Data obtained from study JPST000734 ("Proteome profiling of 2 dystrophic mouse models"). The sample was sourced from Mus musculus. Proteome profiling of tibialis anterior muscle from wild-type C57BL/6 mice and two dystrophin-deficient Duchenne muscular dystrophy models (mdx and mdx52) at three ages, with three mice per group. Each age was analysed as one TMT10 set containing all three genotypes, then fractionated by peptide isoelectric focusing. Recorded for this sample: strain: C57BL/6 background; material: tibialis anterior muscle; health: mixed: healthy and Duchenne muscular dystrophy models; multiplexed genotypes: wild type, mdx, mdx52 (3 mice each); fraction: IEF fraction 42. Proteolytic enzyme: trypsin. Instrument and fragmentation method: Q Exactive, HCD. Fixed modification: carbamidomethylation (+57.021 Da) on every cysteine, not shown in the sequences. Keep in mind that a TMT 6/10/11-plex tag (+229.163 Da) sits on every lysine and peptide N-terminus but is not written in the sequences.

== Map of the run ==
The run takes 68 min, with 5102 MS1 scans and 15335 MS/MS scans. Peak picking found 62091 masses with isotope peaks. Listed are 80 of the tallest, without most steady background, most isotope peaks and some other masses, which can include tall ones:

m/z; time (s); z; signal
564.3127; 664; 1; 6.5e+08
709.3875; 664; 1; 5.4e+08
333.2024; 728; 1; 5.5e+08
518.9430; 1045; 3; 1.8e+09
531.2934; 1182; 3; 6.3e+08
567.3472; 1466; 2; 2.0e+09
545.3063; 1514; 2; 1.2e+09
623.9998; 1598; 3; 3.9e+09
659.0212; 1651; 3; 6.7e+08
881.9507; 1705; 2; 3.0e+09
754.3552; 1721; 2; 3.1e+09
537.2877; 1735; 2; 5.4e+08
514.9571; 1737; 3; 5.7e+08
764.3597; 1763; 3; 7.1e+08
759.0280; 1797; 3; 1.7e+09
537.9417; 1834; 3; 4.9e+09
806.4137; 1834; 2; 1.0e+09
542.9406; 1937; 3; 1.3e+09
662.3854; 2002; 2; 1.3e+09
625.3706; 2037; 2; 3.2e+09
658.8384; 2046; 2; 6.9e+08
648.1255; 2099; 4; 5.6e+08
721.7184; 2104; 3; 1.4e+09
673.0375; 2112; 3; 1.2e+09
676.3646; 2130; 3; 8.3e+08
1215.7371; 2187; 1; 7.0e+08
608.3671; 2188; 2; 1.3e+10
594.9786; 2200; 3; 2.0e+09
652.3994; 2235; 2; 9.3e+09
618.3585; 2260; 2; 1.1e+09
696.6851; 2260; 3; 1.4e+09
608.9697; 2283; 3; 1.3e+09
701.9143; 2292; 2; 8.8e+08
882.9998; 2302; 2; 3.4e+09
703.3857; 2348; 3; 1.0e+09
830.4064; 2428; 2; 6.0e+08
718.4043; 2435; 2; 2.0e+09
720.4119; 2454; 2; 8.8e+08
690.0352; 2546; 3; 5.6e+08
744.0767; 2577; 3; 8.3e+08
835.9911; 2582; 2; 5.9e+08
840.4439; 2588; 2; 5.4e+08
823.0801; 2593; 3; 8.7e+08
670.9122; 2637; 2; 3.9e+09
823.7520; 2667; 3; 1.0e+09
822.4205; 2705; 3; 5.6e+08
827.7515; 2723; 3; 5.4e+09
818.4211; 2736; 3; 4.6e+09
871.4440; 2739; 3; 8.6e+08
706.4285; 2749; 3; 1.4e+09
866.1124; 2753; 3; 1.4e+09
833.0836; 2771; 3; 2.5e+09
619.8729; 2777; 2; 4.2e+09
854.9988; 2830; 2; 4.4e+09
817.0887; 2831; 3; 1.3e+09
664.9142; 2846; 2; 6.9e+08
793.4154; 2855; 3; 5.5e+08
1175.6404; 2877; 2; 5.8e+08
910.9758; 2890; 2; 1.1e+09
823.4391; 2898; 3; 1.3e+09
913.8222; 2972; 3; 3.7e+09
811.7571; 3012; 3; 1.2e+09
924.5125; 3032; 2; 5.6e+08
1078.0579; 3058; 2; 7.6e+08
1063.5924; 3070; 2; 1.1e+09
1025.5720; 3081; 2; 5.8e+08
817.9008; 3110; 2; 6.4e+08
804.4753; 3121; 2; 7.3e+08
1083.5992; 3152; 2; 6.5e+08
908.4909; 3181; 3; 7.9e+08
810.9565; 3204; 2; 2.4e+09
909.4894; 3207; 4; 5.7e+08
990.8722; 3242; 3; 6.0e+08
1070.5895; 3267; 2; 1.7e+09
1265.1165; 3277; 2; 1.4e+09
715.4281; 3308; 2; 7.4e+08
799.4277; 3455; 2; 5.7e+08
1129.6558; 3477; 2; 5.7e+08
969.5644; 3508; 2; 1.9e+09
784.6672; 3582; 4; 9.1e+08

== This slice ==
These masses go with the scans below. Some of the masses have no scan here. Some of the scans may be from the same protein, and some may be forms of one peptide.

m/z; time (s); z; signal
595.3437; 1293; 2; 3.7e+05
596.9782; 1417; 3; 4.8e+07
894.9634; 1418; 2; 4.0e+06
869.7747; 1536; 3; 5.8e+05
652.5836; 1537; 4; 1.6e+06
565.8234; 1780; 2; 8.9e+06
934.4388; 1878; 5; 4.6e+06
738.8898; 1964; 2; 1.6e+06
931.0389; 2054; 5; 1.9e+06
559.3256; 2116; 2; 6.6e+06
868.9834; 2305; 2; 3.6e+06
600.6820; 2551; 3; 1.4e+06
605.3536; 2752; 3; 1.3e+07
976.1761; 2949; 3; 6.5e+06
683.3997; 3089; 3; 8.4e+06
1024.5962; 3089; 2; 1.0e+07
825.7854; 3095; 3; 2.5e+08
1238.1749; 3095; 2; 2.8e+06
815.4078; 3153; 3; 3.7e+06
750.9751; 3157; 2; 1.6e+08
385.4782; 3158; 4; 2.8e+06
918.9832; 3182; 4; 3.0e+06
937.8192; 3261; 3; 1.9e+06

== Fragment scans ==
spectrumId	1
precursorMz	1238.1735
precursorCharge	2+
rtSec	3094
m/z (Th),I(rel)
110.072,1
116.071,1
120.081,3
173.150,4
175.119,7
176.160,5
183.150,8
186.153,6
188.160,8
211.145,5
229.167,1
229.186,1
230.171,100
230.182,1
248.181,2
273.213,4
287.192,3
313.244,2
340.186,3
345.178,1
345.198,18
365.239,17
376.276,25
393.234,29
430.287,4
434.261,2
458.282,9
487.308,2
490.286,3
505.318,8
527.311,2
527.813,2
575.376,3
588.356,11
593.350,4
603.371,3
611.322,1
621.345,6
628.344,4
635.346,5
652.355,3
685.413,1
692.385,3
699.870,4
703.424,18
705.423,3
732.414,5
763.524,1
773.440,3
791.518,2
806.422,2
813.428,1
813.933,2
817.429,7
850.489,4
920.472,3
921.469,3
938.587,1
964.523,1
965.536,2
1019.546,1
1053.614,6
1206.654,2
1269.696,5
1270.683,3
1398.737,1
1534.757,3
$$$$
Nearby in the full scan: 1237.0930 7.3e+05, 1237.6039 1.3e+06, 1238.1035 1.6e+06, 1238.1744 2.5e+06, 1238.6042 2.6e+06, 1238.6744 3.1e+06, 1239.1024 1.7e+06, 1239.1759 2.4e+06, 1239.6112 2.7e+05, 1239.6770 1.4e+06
Peptide call: GFKFDTDELNFPTEK
Confidence: 0.99
Next best: none found
Explained peaks:
120.08 immonium F
230.17 cleaved tag
287.19 b(1)
376.28 y(1)
434.26 b(2)
487.31 y(2)-H2O
505.32 y(2)
588.36 y(3)-H2O
635.35 b(7)^2
685.41 y(4)-H2O
699.87 b(8)^2
703.42 y(4)
763.52 a(3)
791.52 b(3)
813.43 b(10)^2
850.49 y(5)
938.59 b(4)
964.52 y(6)
1053.61 b(5)
1206.65 y(8)
1269.70 b(7)
1398.74 b(8)

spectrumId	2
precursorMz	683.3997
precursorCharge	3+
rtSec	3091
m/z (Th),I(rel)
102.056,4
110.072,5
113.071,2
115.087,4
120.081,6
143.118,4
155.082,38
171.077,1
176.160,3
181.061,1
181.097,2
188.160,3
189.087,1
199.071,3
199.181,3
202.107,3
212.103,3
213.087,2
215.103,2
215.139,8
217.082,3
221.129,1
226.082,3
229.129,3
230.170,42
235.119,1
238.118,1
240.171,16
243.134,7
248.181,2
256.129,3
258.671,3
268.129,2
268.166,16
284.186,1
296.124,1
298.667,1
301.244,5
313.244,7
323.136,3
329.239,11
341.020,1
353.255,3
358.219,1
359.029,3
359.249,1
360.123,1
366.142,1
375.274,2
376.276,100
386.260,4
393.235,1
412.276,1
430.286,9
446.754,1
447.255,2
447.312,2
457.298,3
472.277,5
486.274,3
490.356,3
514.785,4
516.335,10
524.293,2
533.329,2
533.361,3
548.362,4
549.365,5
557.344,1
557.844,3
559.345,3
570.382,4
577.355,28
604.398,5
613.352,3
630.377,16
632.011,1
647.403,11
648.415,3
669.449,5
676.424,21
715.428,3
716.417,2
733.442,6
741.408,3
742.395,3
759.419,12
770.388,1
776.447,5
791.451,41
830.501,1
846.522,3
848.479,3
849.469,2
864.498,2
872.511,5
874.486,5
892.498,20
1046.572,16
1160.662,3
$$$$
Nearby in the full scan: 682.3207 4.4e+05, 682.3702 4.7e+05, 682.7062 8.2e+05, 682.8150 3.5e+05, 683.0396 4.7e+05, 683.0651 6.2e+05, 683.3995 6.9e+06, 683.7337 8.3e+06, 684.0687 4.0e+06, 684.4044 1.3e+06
Peptide call: VTFVDTPGIIENR(+0.98)K
Confidence: 0.90
Next best: none found
Explained peaks:
102.06 immonium E
120.08 immonium F
155.08 internal-PG
189.09 internal-DT-CO
199.07 internal-DT-H2O
215.10 internal-VD
215.14 internal-IE-CO
217.08 internal-DT
230.17 cleaved tag
238.12 internal-TPG-H2O
243.13 internal-IE
256.13 internal-TPG
258.67 y(2)-NH3^2
268.17 internal-PGI
301.24 a(1)
329.24 b(1)
359.25 y(1)-NH3
376.28 y(1)
412.28 b(2)-H2O
430.29 b(2)
516.34 y(2)-NH3
533.36 y(2)
549.37 a(3)
559.35 b(3)-H2O
577.36 b(3)
630.38 y(3)-NH3
647.40 y(3)
676.42 b(4)
759.42 y(4)-NH3
776.45 y(4)
791.45 b(5)
864.50 a(6)
872.51 y(5)-NH3
874.49 b(6)-H2O
892.50 b(6)
1046.57 b(8)

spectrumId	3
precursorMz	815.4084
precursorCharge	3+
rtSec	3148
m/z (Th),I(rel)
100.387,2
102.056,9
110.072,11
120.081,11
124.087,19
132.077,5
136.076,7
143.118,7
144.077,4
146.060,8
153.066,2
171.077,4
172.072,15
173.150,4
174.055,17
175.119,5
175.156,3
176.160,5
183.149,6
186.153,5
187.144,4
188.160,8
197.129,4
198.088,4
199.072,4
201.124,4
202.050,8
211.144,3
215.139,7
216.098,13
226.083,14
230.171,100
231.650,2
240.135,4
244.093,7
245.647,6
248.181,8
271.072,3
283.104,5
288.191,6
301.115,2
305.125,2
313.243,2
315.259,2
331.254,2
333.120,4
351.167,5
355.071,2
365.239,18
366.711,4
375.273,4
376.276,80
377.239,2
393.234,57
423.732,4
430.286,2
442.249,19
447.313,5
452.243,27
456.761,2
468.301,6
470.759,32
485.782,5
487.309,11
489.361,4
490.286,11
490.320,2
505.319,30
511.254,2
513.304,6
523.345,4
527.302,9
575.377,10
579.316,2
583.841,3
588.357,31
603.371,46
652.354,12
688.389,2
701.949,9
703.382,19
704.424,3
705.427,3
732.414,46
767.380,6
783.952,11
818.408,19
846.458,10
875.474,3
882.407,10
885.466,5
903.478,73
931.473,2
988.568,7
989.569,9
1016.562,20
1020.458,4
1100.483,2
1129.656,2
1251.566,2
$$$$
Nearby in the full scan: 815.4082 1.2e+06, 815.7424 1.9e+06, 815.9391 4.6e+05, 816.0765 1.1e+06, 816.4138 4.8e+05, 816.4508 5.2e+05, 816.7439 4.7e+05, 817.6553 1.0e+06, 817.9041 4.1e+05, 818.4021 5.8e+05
Peptide call: not identified

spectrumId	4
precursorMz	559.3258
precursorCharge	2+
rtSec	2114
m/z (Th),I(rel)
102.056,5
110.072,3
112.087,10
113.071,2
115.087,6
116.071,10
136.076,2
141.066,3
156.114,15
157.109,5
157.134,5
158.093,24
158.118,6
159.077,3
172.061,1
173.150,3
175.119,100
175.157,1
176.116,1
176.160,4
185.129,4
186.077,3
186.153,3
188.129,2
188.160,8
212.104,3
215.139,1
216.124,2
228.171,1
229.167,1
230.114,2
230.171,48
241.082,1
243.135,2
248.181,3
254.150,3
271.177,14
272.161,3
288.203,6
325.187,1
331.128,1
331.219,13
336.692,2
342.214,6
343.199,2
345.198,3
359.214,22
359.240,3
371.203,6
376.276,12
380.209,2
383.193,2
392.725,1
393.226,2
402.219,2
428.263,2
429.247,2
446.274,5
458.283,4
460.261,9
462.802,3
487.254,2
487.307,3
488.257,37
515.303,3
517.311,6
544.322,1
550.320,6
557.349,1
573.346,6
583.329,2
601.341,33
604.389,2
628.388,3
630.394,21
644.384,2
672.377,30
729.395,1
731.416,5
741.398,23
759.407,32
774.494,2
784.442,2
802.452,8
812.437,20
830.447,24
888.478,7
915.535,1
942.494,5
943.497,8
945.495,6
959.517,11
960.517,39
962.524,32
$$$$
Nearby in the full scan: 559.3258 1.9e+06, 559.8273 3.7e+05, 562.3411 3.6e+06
Peptide call: EELASALR
Confidence: 0.99
Next best: none found
Explained peaks:
102.06 immonium E
112.09 immonium R-NH3
141.07 internal-AS-H2O
157.11 y(1)-H2O
157.13 internal-LA-CO
158.09 y(1)-NH3
159.08 internal-AS
175.12 y(1)
185.13 internal-LA
212.10 internal-ASA-H2O
215.14 internal-EL-CO
230.11 internal-ASA
230.17 cleaved tag
243.14 internal-EL
254.15 internal-LAS-H2O
271.18 y(2)-NH3
272.16 internal-LAS
288.20 y(2)
331.22 a(1)
342.21 y(3)-NH3
343.20 internal-LASA
359.21 b(1)
359.24 y(3)
428.26 y(4)-H2O
429.25 y(4)-NH3
446.27 y(4)
460.26 a(2)
488.26 b(2)
517.31 y(5)
550.32 precursor-H2O^2
573.35 a(3)
583.33 b(3)-H2O
601.34 b(3)
630.39 y(6)
644.38 a(4)
672.38 b(4)
731.42 a(5)
741.40 b(5)-H2O
759.41 b(5)
802.45 a(6)
812.44 b(6)-H2O
830.45 b(6)

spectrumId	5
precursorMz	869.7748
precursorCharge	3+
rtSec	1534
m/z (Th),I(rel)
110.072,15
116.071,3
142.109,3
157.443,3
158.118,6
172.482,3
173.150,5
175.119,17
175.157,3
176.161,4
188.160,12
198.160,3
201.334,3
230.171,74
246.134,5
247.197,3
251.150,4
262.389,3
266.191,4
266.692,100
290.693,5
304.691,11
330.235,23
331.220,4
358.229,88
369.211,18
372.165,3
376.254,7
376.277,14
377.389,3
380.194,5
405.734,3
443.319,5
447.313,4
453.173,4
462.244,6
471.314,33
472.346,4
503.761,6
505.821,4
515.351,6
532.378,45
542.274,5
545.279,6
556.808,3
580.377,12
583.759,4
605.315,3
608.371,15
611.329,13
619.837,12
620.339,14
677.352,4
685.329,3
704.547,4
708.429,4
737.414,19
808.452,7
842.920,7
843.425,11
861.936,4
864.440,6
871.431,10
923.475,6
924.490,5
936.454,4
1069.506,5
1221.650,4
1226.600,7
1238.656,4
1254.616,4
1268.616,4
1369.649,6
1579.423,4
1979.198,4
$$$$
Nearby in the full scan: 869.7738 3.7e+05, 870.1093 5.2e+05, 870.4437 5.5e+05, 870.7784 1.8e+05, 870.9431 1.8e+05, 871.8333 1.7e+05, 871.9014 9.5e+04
Peptide call: QIHEADTTEDQSGATFDKR
Confidence: 0.99
Next best: none found
Explained peaks:
110.07 immonium H
175.12 y(1)
230.17 cleaved tag
251.15 internal-IH
266.69 y(2)^2
304.69 b(3)^2
330.24 a(1)
358.23 b(1)
369.21 b(4)^2
380.19 internal-IHE
443.32 a(2)
453.17 internal-HEAD
462.24 b(6)^2
471.31 b(2)
503.76 b(7)-H2O^2
515.35 y(2)-NH3
532.38 y(2)
580.38 a(3)
608.37 b(3)
611.33 y(9)-NH3^2
619.84 y(9)^2
620.34 y(9)^2 M+1
677.35 y(10)^2
685.33 b(10)^2
737.41 b(4)
808.45 b(5)
842.92 y(13)^2
843.43 y(13)^2 M+1
923.48 b(6)
1221.65 y(9)-NH3
1254.62 b(9)
1369.65 b(10)

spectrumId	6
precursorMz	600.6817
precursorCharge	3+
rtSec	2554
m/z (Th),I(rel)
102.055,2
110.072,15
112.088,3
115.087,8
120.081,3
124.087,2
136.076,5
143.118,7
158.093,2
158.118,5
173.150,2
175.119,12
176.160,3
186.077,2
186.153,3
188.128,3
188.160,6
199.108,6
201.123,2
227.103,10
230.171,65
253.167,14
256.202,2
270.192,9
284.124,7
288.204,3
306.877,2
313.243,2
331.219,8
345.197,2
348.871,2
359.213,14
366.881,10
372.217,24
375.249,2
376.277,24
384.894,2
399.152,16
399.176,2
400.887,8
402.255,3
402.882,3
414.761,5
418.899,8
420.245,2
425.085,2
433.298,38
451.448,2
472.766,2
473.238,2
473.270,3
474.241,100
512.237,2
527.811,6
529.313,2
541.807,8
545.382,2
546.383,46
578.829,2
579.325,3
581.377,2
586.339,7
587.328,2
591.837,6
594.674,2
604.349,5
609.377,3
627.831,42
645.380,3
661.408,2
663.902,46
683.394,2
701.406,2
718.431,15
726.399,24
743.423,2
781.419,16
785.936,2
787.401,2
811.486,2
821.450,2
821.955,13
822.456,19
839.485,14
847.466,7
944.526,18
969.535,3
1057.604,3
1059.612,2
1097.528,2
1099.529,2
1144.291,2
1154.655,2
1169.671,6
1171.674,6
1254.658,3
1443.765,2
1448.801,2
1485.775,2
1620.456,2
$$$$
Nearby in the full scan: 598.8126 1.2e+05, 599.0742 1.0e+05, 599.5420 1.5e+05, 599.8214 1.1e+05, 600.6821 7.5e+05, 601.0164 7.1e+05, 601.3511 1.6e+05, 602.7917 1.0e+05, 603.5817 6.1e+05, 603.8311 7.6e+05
Peptide call: EDLRLPEGDLGK
Confidence: 0.99
Next best: none found
Explained peaks:
102.06 immonium E
112.09 immonium R-NH3
199.11 internal-PE-CO
227.10 internal-PE
230.17 cleaved tag
270.19 internal-LR
284.12 internal-PEG
331.22 a(1)
359.21 b(1)
372.22 b(4)^2
376.28 y(1)
399.15 internal-PEGD
420.25 b(5)-NH3^2
433.30 y(2)
472.77 y(7)^2
474.24 b(2)
512.24 internal-PEGDL
529.31 y(8)^2
541.81 b(7)^2
546.38 y(3)
587.33 b(3)
594.67 precursor-H2O^3
627.83 b(9)^2
661.41 y(4)
663.90 y(10)^2
701.41 y(5)-NH3
718.43 y(5)
726.40 b(4)-NH3
743.42 b(4)
839.49 b(5)-NH3
847.47 y(6)
944.53 y(7)
1057.60 y(8)
1254.66 b(9)

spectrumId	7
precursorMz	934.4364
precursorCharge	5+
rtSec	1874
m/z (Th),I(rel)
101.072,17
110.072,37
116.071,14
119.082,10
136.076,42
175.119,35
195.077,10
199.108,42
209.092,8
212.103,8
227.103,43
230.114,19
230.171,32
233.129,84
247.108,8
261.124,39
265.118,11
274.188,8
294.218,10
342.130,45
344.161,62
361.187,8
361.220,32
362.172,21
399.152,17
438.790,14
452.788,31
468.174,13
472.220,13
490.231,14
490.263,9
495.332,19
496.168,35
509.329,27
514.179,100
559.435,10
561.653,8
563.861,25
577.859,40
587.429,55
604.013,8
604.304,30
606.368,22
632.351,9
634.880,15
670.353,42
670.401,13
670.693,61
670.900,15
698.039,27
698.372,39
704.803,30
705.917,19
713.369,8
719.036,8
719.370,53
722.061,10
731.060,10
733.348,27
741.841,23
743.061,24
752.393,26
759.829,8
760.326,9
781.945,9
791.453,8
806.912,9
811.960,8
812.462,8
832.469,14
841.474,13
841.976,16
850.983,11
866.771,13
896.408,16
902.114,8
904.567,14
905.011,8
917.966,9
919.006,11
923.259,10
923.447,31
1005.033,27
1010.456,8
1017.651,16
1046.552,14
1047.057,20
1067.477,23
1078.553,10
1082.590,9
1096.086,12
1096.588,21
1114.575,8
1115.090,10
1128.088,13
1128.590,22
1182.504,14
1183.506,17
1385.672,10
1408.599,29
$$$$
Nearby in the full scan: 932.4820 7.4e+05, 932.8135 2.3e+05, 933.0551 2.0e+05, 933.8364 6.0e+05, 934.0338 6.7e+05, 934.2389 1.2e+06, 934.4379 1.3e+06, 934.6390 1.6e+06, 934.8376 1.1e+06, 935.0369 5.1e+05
Peptide call: KPGYIHGGAASTTHGDM(+15.99)VPEDGDPYTQPEDGNYENESVR with an M+3 precursor
Confidence: 0.70
Next best: KPGYIHGGAASTTHGDM(+15.99)VPEDGDPYTQ(+0.98)PEDGNYENESVR with an M+2 precursor [0.30]
A deamidated peptide is hard to tell from a heavier isotope of the unmodified one.
Explained peaks (first sequence):
101.07 immonium Q
110.07 immonium H
136.08 immonium Y
175.12 y(1)
199.11 internal-PE-CO
209.09 internal-PE-H2O
212.10 internal-TQ-H2O
227.10 internal-PE
230.11 internal-TQ
230.17 cleaved tag
233.13 internal-PY-CO
247.11 internal-YT-H2O
261.12 internal-PY
265.12 internal-YT
274.19 y(2)
294.22 b(1)^2
342.13 internal-PED
344.16 internal-PYT-H2O
361.22 y(3)
362.17 internal-PYT
399.15 internal-PEDG
452.79 b(4)^2
490.23 internal-PYTQ
490.26 y(4)
509.33 b(5)^2
514.18 internal-PEDGD
559.44 a(1)
577.86 b(6)^2
587.43 b(1)
604.30 y(5)
606.37 b(7)^2
634.88 b(8)^2
670.35 b(16)^3
670.40 b(9)^2
670.69 b(16)^3 M+1
670.90 b(9)^2 M+1
704.80 y(12)^2
705.92 b(10)^2
719.37 b(17)^3
733.35 y(6)
752.39 b(18)^3
759.83 y(13)-H2O^2
760.33 y(13)-NH3^2
841.47 b(13)-H2O^2
841.98 b(13)-NH3^2
896.41 y(7)
904.57 b(4)
919.01 b(14)^2
923.45 b(23)^3
1005.03 b(16)^2
1010.46 y(8)
1017.65 b(5)
1067.48 y(9)
1078.55 b(17)^2
1128.09 b(18)^2
1128.59 b(18)^2 M+1
1182.50 y(10)
1183.51 y(10) M+1
1408.60 y(12)

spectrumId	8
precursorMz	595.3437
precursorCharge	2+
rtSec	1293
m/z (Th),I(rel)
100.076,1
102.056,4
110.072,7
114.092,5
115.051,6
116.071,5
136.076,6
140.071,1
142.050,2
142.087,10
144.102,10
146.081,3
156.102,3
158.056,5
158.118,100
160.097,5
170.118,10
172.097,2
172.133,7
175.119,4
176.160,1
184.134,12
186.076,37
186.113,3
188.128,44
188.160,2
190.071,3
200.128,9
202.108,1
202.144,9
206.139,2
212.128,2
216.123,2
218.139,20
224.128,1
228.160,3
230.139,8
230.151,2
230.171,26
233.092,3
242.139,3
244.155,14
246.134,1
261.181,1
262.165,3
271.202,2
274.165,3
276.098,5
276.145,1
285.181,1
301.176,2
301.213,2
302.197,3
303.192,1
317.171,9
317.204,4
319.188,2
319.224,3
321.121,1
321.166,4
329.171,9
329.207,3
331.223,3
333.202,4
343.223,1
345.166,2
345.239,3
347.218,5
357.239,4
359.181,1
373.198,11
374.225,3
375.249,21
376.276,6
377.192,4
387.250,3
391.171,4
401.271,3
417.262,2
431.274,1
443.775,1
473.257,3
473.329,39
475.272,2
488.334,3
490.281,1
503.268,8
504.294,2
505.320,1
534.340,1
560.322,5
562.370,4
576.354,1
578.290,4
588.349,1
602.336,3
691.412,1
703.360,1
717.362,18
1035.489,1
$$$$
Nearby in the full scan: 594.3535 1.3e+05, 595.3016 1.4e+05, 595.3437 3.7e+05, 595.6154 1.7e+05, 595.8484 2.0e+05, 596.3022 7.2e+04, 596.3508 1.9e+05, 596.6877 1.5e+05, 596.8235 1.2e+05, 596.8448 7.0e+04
Peptide call: SGEVDPK
Confidence: 0.90
Next best: none found
Explained peaks:
102.06 immonium E
230.17 cleaved tag
317.20 b(1)
374.23 b(2)
376.28 y(1)
473.33 y(2)
475.27 a(3)
503.27 b(3)
602.34 b(4)
717.36 b(5)

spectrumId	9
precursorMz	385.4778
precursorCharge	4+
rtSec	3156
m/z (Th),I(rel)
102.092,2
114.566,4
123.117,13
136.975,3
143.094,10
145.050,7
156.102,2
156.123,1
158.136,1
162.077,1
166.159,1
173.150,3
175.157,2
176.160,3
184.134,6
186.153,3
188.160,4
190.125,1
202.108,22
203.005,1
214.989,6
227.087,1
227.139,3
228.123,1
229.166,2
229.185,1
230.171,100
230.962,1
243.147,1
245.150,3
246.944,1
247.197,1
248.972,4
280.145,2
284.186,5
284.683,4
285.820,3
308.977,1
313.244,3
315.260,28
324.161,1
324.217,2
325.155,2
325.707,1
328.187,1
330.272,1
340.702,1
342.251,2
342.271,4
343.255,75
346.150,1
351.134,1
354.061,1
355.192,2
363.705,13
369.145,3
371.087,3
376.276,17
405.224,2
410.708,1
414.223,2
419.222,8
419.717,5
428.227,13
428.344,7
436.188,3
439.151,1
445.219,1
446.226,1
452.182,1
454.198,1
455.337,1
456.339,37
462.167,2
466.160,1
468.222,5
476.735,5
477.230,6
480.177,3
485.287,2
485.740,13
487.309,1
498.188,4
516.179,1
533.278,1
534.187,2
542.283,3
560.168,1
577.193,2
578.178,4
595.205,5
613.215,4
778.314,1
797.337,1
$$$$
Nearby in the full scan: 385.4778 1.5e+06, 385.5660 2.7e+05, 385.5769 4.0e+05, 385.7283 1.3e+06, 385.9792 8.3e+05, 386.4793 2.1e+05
Peptide call: no reliable match

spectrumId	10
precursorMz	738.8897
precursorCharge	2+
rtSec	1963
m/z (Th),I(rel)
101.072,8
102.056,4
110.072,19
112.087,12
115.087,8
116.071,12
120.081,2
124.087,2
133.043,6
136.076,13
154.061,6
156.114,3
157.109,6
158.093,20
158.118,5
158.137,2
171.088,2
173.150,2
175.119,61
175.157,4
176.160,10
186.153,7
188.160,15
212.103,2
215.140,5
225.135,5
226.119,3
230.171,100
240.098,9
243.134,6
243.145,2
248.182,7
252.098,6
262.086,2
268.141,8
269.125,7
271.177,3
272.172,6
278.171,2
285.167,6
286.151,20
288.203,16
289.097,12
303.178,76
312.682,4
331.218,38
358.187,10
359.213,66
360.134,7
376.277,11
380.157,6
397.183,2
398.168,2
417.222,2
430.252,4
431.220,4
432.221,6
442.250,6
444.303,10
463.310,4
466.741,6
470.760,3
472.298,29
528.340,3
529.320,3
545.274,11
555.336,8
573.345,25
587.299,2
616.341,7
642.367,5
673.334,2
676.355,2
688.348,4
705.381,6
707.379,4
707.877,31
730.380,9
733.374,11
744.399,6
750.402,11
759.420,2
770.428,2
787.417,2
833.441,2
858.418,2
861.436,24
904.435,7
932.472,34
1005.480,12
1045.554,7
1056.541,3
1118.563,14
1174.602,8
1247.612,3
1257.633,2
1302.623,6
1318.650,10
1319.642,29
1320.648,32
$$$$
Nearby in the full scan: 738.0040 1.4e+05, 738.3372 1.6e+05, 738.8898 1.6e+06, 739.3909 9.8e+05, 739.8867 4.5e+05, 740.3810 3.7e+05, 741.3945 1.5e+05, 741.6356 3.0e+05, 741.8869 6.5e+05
Peptide call: ELTCQALEQR
Confidence: 0.99
Next best: none found
Explained peaks:
101.07 immonium Q
102.06 immonium E
112.09 immonium R-NH3
133.04 immonium C(cam)
157.11 y(1)-H2O
158.09 y(1)-NH3
175.12 y(1)
215.14 internal-LT
230.17 cleaved tag
243.13 internal-LE
262.09 internal-TC
285.17 y(2)-H2O
286.15 y(2)-NH3
289.10 internal-CQ
303.18 y(2)
331.22 a(1)
359.21 b(1)
360.13 internal-CQA
432.22 y(3)
444.30 a(2)
472.30 b(2)
555.34 b(3)-H2O
573.35 b(3)
616.34 y(5)
705.38 a(4)
730.38 precursor-NH3^2
733.37 b(4)
744.40 y(6)
833.44 a(5)
861.44 b(5)
904.44 y(7)
932.47 b(6)
1005.48 y(8)
1045.55 b(7)
1118.56 y(9)
1174.60 b(8)

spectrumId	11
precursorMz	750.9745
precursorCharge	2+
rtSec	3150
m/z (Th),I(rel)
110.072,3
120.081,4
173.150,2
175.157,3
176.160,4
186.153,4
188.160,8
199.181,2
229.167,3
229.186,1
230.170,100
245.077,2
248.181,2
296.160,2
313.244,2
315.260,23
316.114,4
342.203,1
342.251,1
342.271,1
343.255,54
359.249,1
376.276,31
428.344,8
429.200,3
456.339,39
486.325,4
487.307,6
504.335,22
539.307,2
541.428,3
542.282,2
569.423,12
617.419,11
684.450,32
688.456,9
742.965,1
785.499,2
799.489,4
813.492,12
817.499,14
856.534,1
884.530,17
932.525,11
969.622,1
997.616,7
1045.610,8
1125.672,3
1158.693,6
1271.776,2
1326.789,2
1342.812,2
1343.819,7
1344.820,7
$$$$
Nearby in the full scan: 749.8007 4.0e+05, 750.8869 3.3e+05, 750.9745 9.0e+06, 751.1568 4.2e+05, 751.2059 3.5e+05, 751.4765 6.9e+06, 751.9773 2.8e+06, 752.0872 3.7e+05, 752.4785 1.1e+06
Peptide call: LLIDEAIQK
Confidence: 0.99
Next best: none found
Explained peaks:
230.17 cleaved tag
245.08 internal-DE
315.26 a(1)
316.11 internal-DEA
342.20 internal-LID
343.26 b(1)
359.25 y(1)-NH3
376.28 y(1)
428.34 a(2)
429.20 internal-IDEA
456.34 b(2)
486.33 y(2)-H2O
487.31 y(2)-NH3
504.34 y(2)
541.43 a(3)
569.42 b(3)
617.42 y(3)
684.45 b(4)
688.46 y(4)
785.50 a(5)
799.49 y(5)-H2O
813.49 b(5)
817.50 y(5)
856.53 a(6)
884.53 b(6)
932.53 y(6)
969.62 a(7)
997.62 b(7)
1045.61 y(7)
1125.67 b(8)
1158.69 y(8)

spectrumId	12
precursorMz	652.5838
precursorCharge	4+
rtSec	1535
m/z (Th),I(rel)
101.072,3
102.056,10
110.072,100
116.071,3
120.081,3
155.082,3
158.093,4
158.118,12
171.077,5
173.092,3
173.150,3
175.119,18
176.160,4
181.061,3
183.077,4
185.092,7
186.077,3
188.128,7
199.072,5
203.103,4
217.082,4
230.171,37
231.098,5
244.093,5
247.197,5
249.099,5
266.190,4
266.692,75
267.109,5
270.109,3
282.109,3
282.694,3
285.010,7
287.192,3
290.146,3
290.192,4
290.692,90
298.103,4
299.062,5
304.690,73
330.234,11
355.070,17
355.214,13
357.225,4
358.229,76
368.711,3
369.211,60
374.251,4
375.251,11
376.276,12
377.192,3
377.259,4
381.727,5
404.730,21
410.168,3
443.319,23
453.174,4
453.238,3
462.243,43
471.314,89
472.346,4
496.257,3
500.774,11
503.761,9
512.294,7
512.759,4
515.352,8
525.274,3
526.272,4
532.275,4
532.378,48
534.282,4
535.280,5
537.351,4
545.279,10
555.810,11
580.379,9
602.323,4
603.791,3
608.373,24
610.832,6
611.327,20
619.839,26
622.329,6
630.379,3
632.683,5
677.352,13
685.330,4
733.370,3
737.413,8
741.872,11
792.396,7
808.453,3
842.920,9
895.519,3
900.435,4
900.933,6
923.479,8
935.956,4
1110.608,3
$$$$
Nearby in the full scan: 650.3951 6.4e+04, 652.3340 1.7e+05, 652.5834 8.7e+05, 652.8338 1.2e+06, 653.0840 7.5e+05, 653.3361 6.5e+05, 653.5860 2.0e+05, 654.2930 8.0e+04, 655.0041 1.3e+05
The same neutral mass as scan 5, at another charge and at about the same time. Recurring here: scan 5's b(6)^2, b(10)^2, y(1), y(2), y(2)^2, y(9)^2, y(10)^2 and y(13)^2.
Peptide call: QIHEADTTEDQSGATFDKR
Confidence: 0.99
Next best: none found
Explained peaks:
101.07 immonium Q
102.06 immonium E
110.07 immonium H
120.08 immonium F
155.08 internal-AT-H2O
158.09 y(1)-NH3
173.09 internal-AT
175.12 y(1)
185.09 internal-TT-H2O
199.07 internal-DT-H2O
203.10 internal-TT
217.08 internal-DT
230.17 cleaved tag
231.10 internal-TE
244.09 internal-DQ
249.10 internal-HE-H2O
266.69 y(2)^2
267.11 internal-HE
304.69 b(3)^2
330.23 a(1)
358.23 b(1)
369.21 b(4)^2
404.73 b(5)^2
443.32 a(2)
453.17 internal-HEAD
453.24 b(6)-H2O^2
462.24 b(6)^2
471.31 b(2)
503.76 b(7)-H2O^2
512.29 y(7)^2
515.35 y(2)-NH3
532.38 y(2)
555.81 y(8)^2
580.38 a(3)
608.37 b(3)
610.83 y(9)-H2O^2
611.33 y(9)-NH3^2
619.84 y(9)^2
630.38 y(3)-NH3
677.35 y(10)^2
685.33 b(10)^2
737.41 b(4)
741.87 y(11)^2
792.40 y(12)^2
808.45 b(5)
842.92 y(13)^2
895.52 y(5)
900.44 y(14)^2
900.93 y(14)^2 M+1
923.48 b(6)
935.96 y(15)^2
1110.61 y(8)

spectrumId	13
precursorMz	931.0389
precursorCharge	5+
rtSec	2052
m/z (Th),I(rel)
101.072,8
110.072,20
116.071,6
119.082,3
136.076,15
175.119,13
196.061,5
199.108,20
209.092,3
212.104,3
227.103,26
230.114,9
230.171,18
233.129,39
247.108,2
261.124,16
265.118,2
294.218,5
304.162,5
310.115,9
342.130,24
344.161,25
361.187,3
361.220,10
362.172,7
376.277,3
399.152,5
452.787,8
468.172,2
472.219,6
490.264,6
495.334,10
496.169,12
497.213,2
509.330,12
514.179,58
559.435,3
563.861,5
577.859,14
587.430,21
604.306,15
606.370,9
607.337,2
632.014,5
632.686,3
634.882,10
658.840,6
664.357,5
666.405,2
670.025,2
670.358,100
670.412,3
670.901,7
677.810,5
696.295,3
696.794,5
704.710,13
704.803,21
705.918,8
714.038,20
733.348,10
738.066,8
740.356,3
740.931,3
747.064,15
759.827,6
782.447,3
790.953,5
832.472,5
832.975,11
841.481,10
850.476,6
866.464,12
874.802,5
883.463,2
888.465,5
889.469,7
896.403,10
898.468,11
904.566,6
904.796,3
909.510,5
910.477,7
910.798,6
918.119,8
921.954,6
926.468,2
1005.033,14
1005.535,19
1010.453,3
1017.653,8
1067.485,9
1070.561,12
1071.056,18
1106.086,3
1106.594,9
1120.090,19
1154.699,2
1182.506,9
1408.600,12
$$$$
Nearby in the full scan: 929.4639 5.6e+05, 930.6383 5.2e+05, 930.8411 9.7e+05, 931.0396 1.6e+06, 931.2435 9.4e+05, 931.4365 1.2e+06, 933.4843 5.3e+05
Peptide call: KPGYIHGGAASTTHGDMVPEDGDPYTQPEDGNYENESVR with an M+2 precursor
Confidence: 0.98
Next best: none found
Explained peaks:
101.07 immonium Q
110.07 immonium H
136.08 immonium Y
175.12 y(1)
199.11 internal-PE-CO
209.09 internal-PE-H2O
212.10 internal-TQ-H2O
227.10 internal-PE
230.11 internal-TQ
230.17 cleaved tag
233.13 internal-PY-CO
247.11 internal-YT-H2O
261.12 internal-PY
265.12 internal-YT
294.22 b(1)^2
310.12 internal-HGD
342.13 internal-PED
344.16 internal-PYT-H2O
361.22 y(3)
362.17 internal-PYT
399.15 internal-PEDG
452.79 b(4)^2
490.26 y(4)
497.21 y(8)-NH3^2
509.33 b(5)^2
514.18 internal-PEDGD
559.44 a(1)
577.86 b(6)^2
587.43 b(1)
604.31 y(5)
606.37 b(7)^2
632.01 b(15)^3
634.88 b(8)^2
670.36 b(16)^3
696.30 y(12)-NH3^2
696.79 y(12)-NH3^2 M+1
704.80 y(12)^2
705.92 b(10)^2
714.04 b(17)^3
733.35 y(6)
747.06 b(18)^3
759.83 y(13)-H2O^2
790.95 b(12)-H2O^2
841.48 b(13)-H2O^2
850.48 b(13)^2
896.40 y(7)
904.57 b(4)
918.12 b(23)^3
1005.03 b(16)^2
1005.54 b(16)^2 M+1
1010.45 y(8)
1017.65 b(5)
1067.49 y(9)
1070.56 b(17)^2
1071.06 b(17)^2 M+1
1120.09 b(18)^2
1154.70 b(6)
1182.51 y(10)
1408.60 y(12)

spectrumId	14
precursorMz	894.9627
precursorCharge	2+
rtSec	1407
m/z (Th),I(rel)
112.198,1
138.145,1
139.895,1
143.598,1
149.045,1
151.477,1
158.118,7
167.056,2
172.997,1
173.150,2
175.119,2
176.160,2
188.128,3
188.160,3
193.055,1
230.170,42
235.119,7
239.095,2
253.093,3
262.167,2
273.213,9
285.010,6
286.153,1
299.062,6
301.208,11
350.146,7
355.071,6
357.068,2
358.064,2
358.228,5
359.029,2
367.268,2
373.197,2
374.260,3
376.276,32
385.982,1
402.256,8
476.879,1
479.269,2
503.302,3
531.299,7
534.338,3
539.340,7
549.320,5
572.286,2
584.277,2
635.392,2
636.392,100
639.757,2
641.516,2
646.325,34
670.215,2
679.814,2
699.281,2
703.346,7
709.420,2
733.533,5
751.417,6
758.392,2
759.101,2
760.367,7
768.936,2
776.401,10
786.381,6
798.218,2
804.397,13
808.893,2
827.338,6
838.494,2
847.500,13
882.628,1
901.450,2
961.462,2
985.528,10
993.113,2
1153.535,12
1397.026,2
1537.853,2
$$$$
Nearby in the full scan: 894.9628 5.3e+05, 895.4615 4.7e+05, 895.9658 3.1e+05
Peptide call: ATEDGTPHDPYK
Confidence: 0.99
Next best: none found
Explained peaks:
230.17 cleaved tag
235.12 internal-PH
253.09 internal-HD
273.21 a(1)
301.21 b(1)
350.15 internal-PHD
374.26 a(2)
376.28 y(1)
402.26 b(2)
503.30 a(3)
531.30 b(3)
539.34 y(2)
636.39 y(3)
646.33 b(4)
703.35 b(5)
751.42 y(4)
776.40 a(6)
786.38 b(6)-H2O
804.40 b(6)
901.45 b(7)
985.53 y(6)
1153.54 b(9)

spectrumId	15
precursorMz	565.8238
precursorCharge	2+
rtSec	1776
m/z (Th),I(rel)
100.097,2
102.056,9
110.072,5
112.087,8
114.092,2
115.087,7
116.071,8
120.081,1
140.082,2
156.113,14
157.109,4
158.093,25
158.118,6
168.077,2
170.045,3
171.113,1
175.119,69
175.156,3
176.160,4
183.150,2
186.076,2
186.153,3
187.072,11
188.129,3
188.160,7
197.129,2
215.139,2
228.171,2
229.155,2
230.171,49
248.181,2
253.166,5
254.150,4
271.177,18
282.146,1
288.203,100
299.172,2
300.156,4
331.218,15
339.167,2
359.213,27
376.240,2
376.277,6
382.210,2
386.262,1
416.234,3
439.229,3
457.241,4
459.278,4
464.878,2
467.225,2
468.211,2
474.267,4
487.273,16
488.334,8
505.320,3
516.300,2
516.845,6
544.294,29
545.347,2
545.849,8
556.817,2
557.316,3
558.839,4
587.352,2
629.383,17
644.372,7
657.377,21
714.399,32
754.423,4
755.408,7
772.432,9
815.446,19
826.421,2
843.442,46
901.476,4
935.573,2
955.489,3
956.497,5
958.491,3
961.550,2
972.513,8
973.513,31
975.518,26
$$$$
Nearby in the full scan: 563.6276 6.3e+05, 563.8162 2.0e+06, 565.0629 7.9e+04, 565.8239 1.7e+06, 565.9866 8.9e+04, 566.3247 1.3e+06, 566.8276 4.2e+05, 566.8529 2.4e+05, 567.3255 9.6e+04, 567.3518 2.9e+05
Peptide call: EQGLGELR
Confidence: 0.99
Next best: none found
Explained peaks:
102.06 immonium E
112.09 immonium R-NH3
157.11 y(1)-H2O
158.09 y(1)-NH3
171.11 internal-GL
175.12 y(1)
187.07 internal-GE
230.17 cleaved tag
271.18 y(2)-NH3
282.15 internal-LGE-H2O
288.20 y(2)
299.17 internal-QGL
300.16 internal-LGE
331.22 a(1)
359.21 b(1)
457.24 y(4)-NH3
459.28 a(2)
474.27 y(4)
487.27 b(2)
516.30 a(3)
544.29 b(3)
556.82 precursor-H2O^2
587.35 y(5)
629.38 a(4)
644.37 y(6)
657.38 b(4)
714.40 b(5)
754.42 y(7)-H2O
755.41 y(7)-NH3
772.43 y(7)
815.45 a(6)
826.42 b(6)-NH3
843.44 b(6)

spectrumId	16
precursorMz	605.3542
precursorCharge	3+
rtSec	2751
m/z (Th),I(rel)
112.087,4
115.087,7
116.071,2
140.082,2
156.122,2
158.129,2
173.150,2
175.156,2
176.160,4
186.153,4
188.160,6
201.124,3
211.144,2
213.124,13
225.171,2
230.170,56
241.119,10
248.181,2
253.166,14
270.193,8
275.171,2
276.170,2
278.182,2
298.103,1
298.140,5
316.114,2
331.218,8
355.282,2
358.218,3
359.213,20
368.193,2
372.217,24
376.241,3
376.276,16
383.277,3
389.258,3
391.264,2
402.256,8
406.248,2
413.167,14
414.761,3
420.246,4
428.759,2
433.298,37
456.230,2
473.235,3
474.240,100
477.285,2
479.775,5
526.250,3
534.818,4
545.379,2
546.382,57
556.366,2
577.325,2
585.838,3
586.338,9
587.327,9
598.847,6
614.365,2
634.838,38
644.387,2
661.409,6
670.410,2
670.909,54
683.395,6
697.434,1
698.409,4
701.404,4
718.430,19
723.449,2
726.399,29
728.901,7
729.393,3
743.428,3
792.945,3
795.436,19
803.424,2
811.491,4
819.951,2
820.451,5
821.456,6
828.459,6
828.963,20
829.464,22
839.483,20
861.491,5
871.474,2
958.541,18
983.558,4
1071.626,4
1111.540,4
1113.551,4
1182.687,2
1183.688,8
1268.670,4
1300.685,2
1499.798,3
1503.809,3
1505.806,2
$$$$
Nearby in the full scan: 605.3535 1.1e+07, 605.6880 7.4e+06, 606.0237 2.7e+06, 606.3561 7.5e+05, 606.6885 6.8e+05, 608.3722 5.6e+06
Compared with scan 6, the neutral mass is about 14.02 Da heavier. The peaks in common include that scan's b(3), b(4), b(4)^2, y(1), y(2), y(3), y(4) and y(5). Moved by the same mass, divided by the ion's charge: that scan's b(9) to 1268.67, b(9)^2 to 634.84, y(6) to 861.49, y(7) to 958.54, y(7)^2 to 479.78.
Peptide call: EDLRLPE(+14.02)GDLGK
Confidence: 0.90
Next best: none found
Explained peaks:
112.09 immonium R-NH3
211.14 internal-LP
213.12 internal-PE(+14.02)-CO
230.17 cleaved tag
241.12 internal-PE(+14.02)
270.19 internal-LR
298.10 internal-E(+14.02)GD-H2O
298.14 internal-PE(+14.02)G
316.11 internal-E(+14.02)GD
331.22 a(1)
359.21 b(1)
372.22 b(4)^2
376.28 y(1)
383.28 internal-LRL
413.17 internal-PE(+14.02)GD
420.25 b(5)-NH3^2
428.76 b(5)^2
433.30 y(2)
456.23 b(2)-H2O
474.24 b(2)
477.29 b(6)^2
479.78 y(7)^2
526.25 internal-PE(+14.02)GDL
546.38 y(3)
577.33 b(8)^2
587.33 b(3)
614.37 y(9)^2
634.84 b(9)^2
644.39 y(4)-NH3
661.41 y(4)
670.91 y(10)^2
701.40 y(5)-NH3
718.43 y(5)
726.40 b(4)-NH3
743.43 b(4)
839.48 b(5)-NH3
861.49 y(6)
958.54 y(7)
1071.63 y(8)
1268.67 b(9)

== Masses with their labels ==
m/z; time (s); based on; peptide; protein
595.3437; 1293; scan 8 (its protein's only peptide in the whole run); SGEVDPK; Btaf1 (rests on one peptide)
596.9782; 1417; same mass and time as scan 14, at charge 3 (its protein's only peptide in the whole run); ATEDGTPHDPYK; Osbp (rests on one peptide)
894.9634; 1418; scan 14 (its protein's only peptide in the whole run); ATEDGTPHDPYK; Osbp (rests on one peptide)
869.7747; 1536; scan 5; QIHEADTTEDQSGATFDKR; Atp1a2
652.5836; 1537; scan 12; QIHEADTTEDQSGATFDKR; Atp1a2
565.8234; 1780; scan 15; EQGLGELR; Golga4
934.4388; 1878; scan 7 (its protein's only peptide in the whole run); KPGYIHGGAASTTHGDM(+15.99)VPEDGDPYTQPEDGNYENESVR with an M+3 precursor (uncertain); Dtna (rests on one peptide)
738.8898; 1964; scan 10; ELTCQALEQR; Golga4
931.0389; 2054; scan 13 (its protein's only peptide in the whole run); KPGYIHGGAASTTHGDMVPEDGDPYTQPEDGNYENESVR with an M+2 precursor; Dtna (rests on one peptide)
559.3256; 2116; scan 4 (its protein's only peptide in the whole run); EELASALR; Rnf31 (rests on one peptide)
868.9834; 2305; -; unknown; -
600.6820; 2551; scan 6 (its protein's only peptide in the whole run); EDLRLPEGDLGK; Eif5a (rests on one peptide)
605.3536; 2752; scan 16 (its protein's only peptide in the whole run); EDLRLPE(+14.02)GDLGK; Eif5a (rests on one peptide)
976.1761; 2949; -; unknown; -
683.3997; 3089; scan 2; VTFVDTPGIIENR(+0.98)K; Srl
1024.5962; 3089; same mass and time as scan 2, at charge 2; VTFVDTPGIIENR(+0.98)K; Srl
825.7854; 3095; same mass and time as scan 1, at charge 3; GFKFDTDELNFPTEK; Atp1a2
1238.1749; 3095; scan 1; GFKFDTDELNFPTEK; Atp1a2
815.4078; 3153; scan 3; unknown; -
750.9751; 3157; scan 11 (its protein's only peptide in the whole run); LLIDEAIQK; Sars1 (rests on one peptide)
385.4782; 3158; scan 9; unknown; -
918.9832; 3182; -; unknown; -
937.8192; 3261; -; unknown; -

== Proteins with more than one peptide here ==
- Scans 1, 5 and 12: 2 peptides of Sodium/potassium-transporting ATPase subunit alpha-2 (Atp1a2, Q6PIE5). These scans cover residues 394-412 and 565-579 of its 1020 residues.
- Scans 10 and 15: 2 peptides of Golgin subfamily A member 4 (Golga4, Q91VW5). These scans cover residues 1085-1092 and 1857-1866 of its 2238 residues.